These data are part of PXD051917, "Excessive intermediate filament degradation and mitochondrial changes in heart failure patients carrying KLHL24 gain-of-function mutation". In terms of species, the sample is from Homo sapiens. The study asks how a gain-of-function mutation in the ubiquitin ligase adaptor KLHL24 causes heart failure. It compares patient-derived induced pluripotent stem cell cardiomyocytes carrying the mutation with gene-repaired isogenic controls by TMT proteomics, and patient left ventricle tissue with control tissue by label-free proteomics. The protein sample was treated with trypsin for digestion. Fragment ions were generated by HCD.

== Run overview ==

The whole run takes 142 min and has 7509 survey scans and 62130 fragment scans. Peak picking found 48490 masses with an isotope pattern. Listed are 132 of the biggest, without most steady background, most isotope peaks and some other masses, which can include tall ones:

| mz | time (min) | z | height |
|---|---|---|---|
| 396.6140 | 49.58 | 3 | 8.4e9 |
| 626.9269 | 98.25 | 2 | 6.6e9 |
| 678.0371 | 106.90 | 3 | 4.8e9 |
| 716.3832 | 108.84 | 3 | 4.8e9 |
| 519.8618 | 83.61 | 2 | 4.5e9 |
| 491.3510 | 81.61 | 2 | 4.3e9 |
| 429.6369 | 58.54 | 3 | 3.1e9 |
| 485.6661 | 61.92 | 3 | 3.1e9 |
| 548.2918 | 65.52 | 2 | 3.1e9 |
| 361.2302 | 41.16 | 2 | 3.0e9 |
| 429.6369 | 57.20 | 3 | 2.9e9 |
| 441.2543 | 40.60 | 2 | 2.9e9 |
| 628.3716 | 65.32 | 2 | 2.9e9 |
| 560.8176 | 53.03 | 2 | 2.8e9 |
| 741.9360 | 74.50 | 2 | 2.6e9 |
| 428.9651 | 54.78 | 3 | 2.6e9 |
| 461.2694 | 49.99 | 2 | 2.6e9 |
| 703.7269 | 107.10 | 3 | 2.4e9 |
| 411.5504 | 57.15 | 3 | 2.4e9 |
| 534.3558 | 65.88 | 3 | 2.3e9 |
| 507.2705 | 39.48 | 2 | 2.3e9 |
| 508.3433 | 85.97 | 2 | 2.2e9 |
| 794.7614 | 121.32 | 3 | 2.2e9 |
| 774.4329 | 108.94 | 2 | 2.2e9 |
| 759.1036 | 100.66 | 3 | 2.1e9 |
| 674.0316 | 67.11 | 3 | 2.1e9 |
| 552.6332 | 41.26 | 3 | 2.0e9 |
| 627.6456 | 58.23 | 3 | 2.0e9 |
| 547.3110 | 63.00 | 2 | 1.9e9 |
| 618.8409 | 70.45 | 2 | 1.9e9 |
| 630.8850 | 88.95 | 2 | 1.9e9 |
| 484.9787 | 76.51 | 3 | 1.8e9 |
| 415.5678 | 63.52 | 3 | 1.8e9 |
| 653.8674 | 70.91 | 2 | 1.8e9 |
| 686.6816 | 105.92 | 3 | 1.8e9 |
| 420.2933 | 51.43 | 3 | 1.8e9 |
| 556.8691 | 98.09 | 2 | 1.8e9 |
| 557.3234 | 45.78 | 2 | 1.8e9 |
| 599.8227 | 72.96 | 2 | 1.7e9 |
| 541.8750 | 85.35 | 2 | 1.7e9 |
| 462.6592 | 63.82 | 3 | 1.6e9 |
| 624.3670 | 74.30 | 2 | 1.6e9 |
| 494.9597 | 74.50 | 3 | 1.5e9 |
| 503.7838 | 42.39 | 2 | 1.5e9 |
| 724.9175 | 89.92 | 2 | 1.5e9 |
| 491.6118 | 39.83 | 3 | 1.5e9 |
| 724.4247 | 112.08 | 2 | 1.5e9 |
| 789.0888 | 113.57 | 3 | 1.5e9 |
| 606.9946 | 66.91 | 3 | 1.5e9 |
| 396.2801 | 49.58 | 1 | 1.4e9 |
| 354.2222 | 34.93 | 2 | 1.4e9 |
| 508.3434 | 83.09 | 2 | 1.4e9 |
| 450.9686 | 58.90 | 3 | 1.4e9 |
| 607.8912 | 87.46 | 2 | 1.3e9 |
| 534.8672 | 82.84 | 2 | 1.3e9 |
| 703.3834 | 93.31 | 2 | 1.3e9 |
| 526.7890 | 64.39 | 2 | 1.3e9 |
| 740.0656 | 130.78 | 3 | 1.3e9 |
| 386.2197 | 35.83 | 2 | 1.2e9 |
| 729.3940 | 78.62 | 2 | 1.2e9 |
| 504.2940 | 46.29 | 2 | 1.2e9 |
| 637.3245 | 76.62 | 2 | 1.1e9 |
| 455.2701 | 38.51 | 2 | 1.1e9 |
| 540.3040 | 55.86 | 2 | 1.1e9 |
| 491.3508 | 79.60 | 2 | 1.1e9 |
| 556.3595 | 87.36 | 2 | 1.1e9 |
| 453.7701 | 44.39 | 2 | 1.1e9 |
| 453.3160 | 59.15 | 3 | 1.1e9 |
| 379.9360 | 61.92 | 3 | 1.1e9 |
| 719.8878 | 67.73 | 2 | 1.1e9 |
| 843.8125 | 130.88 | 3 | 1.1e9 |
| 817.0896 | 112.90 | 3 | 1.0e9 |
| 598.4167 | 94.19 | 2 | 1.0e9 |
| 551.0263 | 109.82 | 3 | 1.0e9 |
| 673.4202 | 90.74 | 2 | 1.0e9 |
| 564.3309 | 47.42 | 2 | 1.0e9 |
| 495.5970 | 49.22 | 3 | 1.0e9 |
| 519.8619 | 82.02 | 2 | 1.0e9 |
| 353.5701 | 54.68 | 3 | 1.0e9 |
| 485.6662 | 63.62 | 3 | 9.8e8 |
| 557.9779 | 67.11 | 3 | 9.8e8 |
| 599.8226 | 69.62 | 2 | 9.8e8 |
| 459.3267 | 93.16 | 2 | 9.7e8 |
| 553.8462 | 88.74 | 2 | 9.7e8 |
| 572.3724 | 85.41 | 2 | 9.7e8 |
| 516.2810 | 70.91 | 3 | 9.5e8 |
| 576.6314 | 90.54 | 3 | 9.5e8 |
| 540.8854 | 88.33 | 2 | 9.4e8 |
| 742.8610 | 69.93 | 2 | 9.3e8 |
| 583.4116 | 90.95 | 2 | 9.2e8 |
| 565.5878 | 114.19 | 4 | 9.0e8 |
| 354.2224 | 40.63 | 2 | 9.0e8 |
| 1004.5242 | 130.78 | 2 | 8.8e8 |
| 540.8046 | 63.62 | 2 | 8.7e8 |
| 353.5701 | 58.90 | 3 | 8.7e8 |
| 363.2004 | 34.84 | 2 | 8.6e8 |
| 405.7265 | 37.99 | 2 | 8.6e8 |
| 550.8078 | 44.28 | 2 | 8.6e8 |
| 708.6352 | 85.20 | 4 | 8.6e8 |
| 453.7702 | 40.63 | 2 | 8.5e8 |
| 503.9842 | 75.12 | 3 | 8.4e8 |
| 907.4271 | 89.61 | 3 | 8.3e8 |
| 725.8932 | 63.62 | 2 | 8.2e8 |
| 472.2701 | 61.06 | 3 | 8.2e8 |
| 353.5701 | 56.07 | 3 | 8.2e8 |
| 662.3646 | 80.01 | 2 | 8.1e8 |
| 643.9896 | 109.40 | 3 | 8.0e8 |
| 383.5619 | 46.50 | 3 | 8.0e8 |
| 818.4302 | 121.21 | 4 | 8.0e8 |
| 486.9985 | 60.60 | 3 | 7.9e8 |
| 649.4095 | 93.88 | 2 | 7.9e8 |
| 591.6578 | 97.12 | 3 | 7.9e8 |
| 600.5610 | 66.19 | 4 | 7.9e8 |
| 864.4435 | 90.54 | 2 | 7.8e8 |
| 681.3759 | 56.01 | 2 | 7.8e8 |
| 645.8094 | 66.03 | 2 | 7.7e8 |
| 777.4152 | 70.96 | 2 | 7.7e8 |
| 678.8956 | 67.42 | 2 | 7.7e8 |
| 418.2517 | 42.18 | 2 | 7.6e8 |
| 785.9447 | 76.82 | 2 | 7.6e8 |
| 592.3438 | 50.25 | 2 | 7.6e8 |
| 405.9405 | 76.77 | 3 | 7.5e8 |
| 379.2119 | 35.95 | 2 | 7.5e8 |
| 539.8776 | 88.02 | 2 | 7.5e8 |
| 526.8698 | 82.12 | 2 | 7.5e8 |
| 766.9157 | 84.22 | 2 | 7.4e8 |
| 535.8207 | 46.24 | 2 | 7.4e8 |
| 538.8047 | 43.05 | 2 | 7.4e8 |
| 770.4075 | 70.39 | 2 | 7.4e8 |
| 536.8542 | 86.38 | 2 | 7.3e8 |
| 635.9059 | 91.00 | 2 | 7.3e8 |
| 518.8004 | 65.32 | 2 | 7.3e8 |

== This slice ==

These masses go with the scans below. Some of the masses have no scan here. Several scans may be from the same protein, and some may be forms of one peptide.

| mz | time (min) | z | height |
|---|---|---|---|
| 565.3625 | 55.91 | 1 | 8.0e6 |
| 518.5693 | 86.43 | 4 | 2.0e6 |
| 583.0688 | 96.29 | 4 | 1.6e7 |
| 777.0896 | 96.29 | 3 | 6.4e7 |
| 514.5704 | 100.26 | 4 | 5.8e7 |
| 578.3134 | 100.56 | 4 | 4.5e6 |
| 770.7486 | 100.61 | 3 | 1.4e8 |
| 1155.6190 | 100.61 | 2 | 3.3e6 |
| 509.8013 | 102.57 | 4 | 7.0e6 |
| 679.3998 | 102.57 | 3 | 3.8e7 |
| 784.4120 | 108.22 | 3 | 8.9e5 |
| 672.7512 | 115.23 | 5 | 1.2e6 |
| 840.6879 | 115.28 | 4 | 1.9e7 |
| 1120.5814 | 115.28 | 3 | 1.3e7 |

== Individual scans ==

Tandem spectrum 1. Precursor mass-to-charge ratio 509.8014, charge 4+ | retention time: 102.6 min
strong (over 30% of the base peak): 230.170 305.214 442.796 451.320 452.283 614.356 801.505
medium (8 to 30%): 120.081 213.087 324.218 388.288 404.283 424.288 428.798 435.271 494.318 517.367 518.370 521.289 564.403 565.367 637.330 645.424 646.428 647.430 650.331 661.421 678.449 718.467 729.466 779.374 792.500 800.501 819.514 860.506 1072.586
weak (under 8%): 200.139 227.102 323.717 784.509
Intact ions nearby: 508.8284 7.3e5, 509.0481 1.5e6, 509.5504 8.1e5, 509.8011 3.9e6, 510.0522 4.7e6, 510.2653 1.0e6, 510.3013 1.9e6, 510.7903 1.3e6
Match: [TMTpro]-FK[TMTpro]MPDMNIK[TMTpro] (high, 99%)
Source protein: Neuroblast differentiation-associated protein AHNAK (AHNAK, Q09666)
Peak annotations: 120.081 is immonium F; 213.087 is int(PD); 305.214 is intact tag; 424.288 is a1; 442.796 is b2(2+); 451.320 is y1; 452.283 is b1; 564.403 is y2; 614.356 is b5(2+); 661.421 is y3-NH3; 678.449 is y3

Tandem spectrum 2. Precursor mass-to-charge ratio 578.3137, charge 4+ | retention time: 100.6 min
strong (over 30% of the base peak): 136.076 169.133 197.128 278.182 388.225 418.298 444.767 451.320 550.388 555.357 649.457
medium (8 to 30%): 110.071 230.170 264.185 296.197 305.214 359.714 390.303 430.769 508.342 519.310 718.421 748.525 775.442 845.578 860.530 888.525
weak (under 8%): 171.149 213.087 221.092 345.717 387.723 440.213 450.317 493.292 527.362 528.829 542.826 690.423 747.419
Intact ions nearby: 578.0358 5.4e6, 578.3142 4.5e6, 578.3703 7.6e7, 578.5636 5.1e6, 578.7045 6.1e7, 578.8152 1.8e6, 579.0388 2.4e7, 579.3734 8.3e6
Match: [TMTpro]-VDIDTPDINIEGSEGK[TMTpro] (fairly high, 90%)
Source protein: Neuroblast differentiation-associated protein AHNAK (AHNAK, Q09666)
Peak annotations: 305.214 is intact tag; 451.320 is y1; 508.342 is y2; 519.310 is b2; 747.419 is b4
Apparently also in the isolation window: [TMTpro]-LHYGLPVVVK[TMTpro]/3 at m/z 578.37, with 550.388 is y2; 555.357 is b2; 649.457 is y3; 718.421 is b3; 748.525 is y4; 775.442 is b4; 845.578 is y5; 888.525 is b5

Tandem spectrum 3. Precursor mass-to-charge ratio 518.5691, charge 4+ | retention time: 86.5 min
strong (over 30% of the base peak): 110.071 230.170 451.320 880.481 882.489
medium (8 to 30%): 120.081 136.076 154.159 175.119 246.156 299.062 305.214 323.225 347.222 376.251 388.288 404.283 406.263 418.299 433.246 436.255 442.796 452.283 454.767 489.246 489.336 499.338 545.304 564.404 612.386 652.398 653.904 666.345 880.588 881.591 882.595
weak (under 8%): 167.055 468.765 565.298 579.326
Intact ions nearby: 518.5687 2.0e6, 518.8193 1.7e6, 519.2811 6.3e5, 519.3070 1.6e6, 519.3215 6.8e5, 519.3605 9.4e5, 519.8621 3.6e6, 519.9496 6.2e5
Match: [TMTpro]-FK[TMTpro]IPEM[Oxidation]HLK[TMTpro] (high, 99%)
Source protein: Neuroblast differentiation-associated protein AHNAK (AHNAK, Q09666)
Peak annotations: 110.071 is immonium H; 120.081 is immonium F; 305.214 is intact tag; 442.796 is b2(2+); 451.320 is y1; 452.283 is b1; 499.338 is b3(2+); 564.404 is y2; 612.386 is b5(2+)

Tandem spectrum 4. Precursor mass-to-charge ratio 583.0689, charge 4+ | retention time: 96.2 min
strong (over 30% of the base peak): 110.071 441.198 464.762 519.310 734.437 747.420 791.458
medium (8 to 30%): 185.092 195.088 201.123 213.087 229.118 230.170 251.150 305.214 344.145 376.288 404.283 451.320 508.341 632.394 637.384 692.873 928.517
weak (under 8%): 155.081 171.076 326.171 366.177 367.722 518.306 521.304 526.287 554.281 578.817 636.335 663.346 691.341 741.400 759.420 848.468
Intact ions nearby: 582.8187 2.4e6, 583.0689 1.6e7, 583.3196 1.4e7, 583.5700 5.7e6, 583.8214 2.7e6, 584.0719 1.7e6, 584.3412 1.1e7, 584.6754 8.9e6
Match: [TMTpro]-VDIDTPDIDIHGPEGK[TMTpro] (high, 99%)
Source protein: Neuroblast differentiation-associated protein AHNAK (AHNAK, Q09666)
Peak annotations: 110.071 is immonium H; 155.081 is int(GP); 185.092 is int(PD-CO); 195.088 is int(HG); 201.123 is int(DI-CO); 213.087 is int(PD); 229.118 is int(DI); 251.150 is int(IH); 305.214 is intact tag; 326.171 is int(PDI); 344.145 is int(DID); 366.177 is int(DIH); 367.722 is y4(2+); 376.288 is a1; 404.283 is b1; 441.198 is int(PDID); 451.320 is y1; 464.762 is y6(2+); 508.341 is y2; 519.310 is b2; 521.304 is y7(2+); 554.281 is int(PDIDI); 578.817 is y8(2+); 632.394 is b3; 637.384 is y3; 691.341 is int(PDIDIH); 692.873 is y10(2+); 734.437 is y4; 741.400 is y11(2+); 747.420 is b4; 791.458 is y5; 848.468 is b5; 928.517 is y6

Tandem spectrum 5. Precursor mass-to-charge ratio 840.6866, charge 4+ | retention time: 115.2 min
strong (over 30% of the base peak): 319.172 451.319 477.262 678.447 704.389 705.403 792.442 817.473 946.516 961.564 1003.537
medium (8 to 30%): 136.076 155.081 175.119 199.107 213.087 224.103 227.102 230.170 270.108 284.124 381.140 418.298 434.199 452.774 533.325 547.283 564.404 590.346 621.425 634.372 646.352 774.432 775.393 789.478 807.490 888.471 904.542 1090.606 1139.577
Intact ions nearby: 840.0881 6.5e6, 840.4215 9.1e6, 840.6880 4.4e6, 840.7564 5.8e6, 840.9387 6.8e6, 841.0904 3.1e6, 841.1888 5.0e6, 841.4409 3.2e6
Match: [TMTpro]-GDINIEGPSMNIEGPDLNVEGPEGGLK[TMTpro] (high, 99%)
Source protein: Neuroblast differentiation-associated protein AHNAK (AHNAK, Q09666)
Peak annotations: 155.081 is int(GP); 199.107 is int(PE-CO); 213.087 is int(PD); 227.102 is int(PE); 270.108 is int(GPD); 284.124 is int(EGP); 451.319 is y1; 452.774 is y6(2+); 477.262 is b2; 564.404 is y2; 590.346 is b3; 621.425 is y3; 678.447 is y4; 704.389 is b4; 789.478 is y5-H2O; 807.490 is y5; 817.473 is b5; 904.542 is y6; 946.516 is b6; 961.564 is y7; 1003.537 is b7; 1090.606 is y8
Apparently also in the isolation window: [TMTpro]-IDTASLGDSTDSYIEVLDGSR/3 at m/z 840.09, with 175.119 is y1; 319.172 is y3; 434.199 is y4; 533.325 is b2; 547.283 is y5; 634.372 is b3; 646.352 is y6; 775.393 is y7; 792.442 is b5

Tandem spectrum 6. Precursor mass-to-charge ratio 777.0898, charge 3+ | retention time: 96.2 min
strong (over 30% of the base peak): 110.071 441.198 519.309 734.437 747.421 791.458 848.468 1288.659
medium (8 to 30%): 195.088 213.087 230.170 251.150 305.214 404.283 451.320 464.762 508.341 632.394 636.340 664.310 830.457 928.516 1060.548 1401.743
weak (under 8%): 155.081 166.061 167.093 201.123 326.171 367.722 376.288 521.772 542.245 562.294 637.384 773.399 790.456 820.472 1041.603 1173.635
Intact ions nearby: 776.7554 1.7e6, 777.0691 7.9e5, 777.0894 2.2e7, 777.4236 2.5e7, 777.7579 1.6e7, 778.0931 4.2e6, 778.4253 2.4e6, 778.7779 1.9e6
The same neutral mass as scan 4, in a different charge state and at about the same time. Shared peaks include that scan's y1, y2, y3, y4, y4(2+), y5, y6 and y6(2+).
Match: [TMTpro]-VDIDTPDIDIHGPEGK[TMTpro] (high, 99%)
Source protein: Neuroblast differentiation-associated protein AHNAK (AHNAK, Q09666)
Peak annotations: 110.071 is immonium H; 155.081 is int(GP); 167.093 is int(HG-CO); 195.088 is int(HG); 213.087 is int(PD); 251.150 is int(IH); 305.214 is intact tag; 326.171 is int(PDI); 367.722 is y4(2+); 376.288 is a1; 404.283 is b1; 441.198 is int(PDID); 451.320 is y1; 464.762 is y6(2+); 508.341 is y2; 519.309 is b2; 632.394 is b3; 637.384 is y3; 734.437 is y4; 747.421 is b4; 791.458 is y5; 820.472 is a5; 830.457 is b5-H2O; 848.468 is b5; 928.516 is y6; 1041.603 is y7; 1060.548 is b7; 1173.635 is b8; 1288.659 is b9; 1401.743 is b10

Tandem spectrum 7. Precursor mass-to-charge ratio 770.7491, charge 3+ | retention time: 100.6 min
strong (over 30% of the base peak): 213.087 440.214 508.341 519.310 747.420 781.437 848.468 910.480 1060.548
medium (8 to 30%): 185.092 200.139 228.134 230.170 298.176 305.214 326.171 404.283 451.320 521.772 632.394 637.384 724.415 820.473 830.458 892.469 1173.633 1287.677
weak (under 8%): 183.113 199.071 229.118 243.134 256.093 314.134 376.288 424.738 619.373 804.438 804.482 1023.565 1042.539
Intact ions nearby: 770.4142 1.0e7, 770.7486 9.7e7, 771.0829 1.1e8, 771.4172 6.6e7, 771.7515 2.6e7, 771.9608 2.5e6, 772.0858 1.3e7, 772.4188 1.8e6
Same neutral mass as scan 2, at another charge and at about the same time. Recurring here: that scan's b2, b4, y1 and y2.
Match: [TMTpro]-VDIDTPDINIEGSEGK[TMTpro] (high, 99%)
Source protein: Neuroblast differentiation-associated protein AHNAK (AHNAK, Q09666)
Peak annotations: 185.092 is int(PD-CO); 200.139 is int(IN-CO); 213.087 is int(PD); 228.134 is int(IN); 229.118 is int(DI); 243.134 is int(IE); 305.214 is intact tag; 314.134 is int(DTP); 326.171 is int(PDI); 376.288 is a1; 404.283 is b1; 440.214 is int(PDIN); 451.320 is y1; 508.341 is y2; 519.310 is b2; 619.373 is y3-H2O; 632.394 is b3; 637.384 is y3; 724.415 is y4; 747.420 is b4; 781.437 is y5; 820.473 is a5; 830.458 is b5-H2O; 848.468 is b5; 892.469 is y6-H2O; 910.480 is y6; 1023.565 is y7; 1042.539 is b7-H2O; 1060.548 is b7; 1173.633 is b8; 1287.677 is b9

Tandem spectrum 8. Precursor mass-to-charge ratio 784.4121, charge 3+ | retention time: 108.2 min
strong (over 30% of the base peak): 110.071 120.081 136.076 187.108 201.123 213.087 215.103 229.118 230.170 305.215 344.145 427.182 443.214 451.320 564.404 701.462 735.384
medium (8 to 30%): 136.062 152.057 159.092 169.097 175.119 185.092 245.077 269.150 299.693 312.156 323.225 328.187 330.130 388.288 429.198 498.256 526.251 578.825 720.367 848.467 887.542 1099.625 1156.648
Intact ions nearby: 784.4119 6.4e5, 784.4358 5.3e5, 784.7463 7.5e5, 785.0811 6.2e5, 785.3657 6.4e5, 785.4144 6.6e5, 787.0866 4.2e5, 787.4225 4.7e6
Match: VDIDVPDVDVQGPDWHLK[TMTpro] (high, 99%)
Source protein: Neuroblast differentiation-associated protein AHNAK (AHNAK, Q09666)
Peak annotations: 110.071 is immonium H; 159.092 is immonium W; 185.092 is int(PD-CO); 187.108 is a2; 201.123 is int(DI-CO); 213.087 is int(PD); 215.103 is b2; 229.118 is int(DI); 305.215 is intact tag; 312.156 is int(DVP); 328.187 is b3; 330.130 is int(DVD); 344.145 is int(DID); 427.182 is int(DVPD); 429.198 is int(DVDV); 443.214 is b4; 451.320 is y1; 526.251 is int(PDVDV); 564.404 is y2; 578.825 is y7(2+); 701.462 is y3; 887.542 is y4; 1099.625 is y6; 1156.648 is y7

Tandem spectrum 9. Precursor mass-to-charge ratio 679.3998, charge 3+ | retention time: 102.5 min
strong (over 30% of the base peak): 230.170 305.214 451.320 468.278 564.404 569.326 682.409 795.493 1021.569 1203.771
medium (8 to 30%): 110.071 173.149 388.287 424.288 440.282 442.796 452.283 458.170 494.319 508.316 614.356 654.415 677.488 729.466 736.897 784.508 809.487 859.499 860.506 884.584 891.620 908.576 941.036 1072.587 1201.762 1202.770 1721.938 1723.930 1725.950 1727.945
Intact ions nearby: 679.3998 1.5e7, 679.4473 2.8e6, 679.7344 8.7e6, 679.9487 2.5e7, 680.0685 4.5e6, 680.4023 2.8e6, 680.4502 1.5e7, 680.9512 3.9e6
The same neutral mass as scan 1, at another charge and at about the same time. Recurring here: that scan's b1, b2(2+), b5(2+), y1 and y2.
Match: [TMTpro]-FK[TMTpro]MPDMNIK[TMTpro] (high, 99%)
Source protein: Neuroblast differentiation-associated protein AHNAK (AHNAK, Q09666)
Peak annotations: 305.214 is intact tag; 424.288 is a1; 442.796 is b2(2+); 451.320 is y1; 452.283 is b1; 458.170 is int(PDMN); 508.316 is b3(2+); 564.404 is y2; 614.356 is b5(2+); 736.897 is b7(2+); 809.487 is y4; 884.584 is b2; 1021.569 is y6

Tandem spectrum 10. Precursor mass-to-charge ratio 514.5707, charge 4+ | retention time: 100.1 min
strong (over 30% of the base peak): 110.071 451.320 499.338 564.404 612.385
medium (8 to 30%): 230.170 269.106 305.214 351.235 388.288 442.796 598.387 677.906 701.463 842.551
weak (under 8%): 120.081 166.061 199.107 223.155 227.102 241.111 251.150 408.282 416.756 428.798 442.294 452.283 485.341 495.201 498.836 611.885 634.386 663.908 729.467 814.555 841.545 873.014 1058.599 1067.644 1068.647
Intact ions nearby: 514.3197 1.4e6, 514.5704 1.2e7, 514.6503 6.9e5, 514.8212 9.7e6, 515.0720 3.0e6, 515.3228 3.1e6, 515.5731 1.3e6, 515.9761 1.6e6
Compared with scan 3, this peptide measures about 15.99 Da lighter. Recurring here: scan 3's b1, b2(2+), b3(2+), b5(2+), y1 and y2.
Match: [TMTpro]-FK[TMTpro]IPEMHLK[TMTpro] (high, 99%)
Source protein: Neuroblast differentiation-associated protein AHNAK (AHNAK, Q09666)
Peak annotations: 110.071 is immonium H; 120.081 is immonium F; 199.107 is int(PE-CO); 223.155 is int(HL-CO); 227.102 is int(PE); 241.111 is int(MH-CO); 251.150 is int(HL); 269.106 is int(MH); 305.214 is intact tag; 351.235 is y3(2+); 416.756 is y4(2+); 442.796 is b2(2+); 451.320 is y1; 452.283 is b1; 495.201 is int(PEMH); 499.338 is b3(2+); 564.404 is y2; 612.385 is b5(2+); 677.906 is b6(2+); 701.463 is y3; 1058.599 is y6

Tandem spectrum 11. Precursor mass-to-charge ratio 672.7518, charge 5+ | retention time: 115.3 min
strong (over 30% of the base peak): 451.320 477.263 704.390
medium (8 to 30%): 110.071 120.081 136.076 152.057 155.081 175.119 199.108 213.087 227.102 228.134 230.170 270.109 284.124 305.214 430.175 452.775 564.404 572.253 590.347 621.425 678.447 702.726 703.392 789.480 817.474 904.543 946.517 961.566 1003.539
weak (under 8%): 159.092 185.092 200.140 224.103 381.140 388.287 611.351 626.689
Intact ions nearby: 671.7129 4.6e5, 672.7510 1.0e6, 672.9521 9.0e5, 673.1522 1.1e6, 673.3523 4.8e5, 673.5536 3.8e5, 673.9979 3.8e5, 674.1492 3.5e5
Same neutral mass as scan 5, in a different charge state and at about the same time. The peaks in common include that scan's b7, y1, y2, y3, y4, y6, y6(2+) and y7.
Match: [TMTpro]-GDINIEGPSMNIEGPDLNVEGPEGGLK[TMTpro] (fairly high, 90%)
Source protein: Neuroblast differentiation-associated protein AHNAK (AHNAK, Q09666)
Peak annotations: 155.081 is int(GP); 185.092 is int(PS); 199.108 is int(PE-CO); 200.140 is int(IN-CO); 213.087 is int(PD); 227.102 is int(PE); 228.134 is int(IN); 270.109 is int(GPD); 284.124 is int(EGP); 305.214 is intact tag; 430.175 is int(PSMN); 451.320 is y1; 452.775 is y6(2+); 477.263 is b2; 564.404 is y2; 590.347 is b3; 621.425 is y3; 678.447 is y4; 704.390 is b4; 789.480 is y5-H2O; 817.474 is b5; 904.543 is y6; 946.517 is b6; 961.566 is y7; 1003.539 is b7

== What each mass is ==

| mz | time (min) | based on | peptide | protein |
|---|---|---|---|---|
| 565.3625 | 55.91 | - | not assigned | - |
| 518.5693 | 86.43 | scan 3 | [TMTpro]-FK[TMTpro]IPEM[Oxidation]HLK[TMTpro] | AHNAK |
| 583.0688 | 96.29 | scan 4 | [TMTpro]-VDIDTPDIDIHGPEGK[TMTpro] | AHNAK |
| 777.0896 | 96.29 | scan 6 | [TMTpro]-VDIDTPDIDIHGPEGK[TMTpro] | AHNAK |
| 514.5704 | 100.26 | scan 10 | [TMTpro]-FK[TMTpro]IPEMHLK[TMTpro] | AHNAK |
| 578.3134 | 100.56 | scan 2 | [TMTpro]-VDIDTPDINIEGSEGK[TMTpro] | AHNAK |
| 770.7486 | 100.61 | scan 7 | [TMTpro]-VDIDTPDINIEGSEGK[TMTpro] | AHNAK |
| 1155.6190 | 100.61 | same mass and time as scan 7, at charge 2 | [TMTpro]-VDIDTPDINIEGSEGK[TMTpro] | AHNAK |
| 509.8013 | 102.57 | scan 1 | [TMTpro]-FK[TMTpro]MPDMNIK[TMTpro] | AHNAK |
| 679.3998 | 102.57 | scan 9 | [TMTpro]-FK[TMTpro]MPDMNIK[TMTpro] | AHNAK |
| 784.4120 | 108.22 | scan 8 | VDIDVPDVDVQGPDWHLK[TMTpro] | AHNAK |
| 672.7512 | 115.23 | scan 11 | [TMTpro]-GDINIEGPSMNIEGPDLNVEGPEGGLK[TMTpro] | AHNAK |
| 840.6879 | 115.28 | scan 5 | [TMTpro]-GDINIEGPSMNIEGPDLNVEGPEGGLK[TMTpro] | AHNAK |
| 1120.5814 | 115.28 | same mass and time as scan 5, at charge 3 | [TMTpro]-GDINIEGPSMNIEGPDLNVEGPEGGLK[TMTpro] | AHNAK |

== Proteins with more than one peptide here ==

- Scans 1, 2, 3, 4, 5, 6, 7, 8, 9, 10 and 11: 6 peptides of Neuroblast differentiation-associated protein AHNAK (AHNAK, Q09666). These scans cover residues 3501-3527, 3531-3539, 3712-3727, 3733-3741, 4096-4111 and 4170-4187 of its 5890 residues.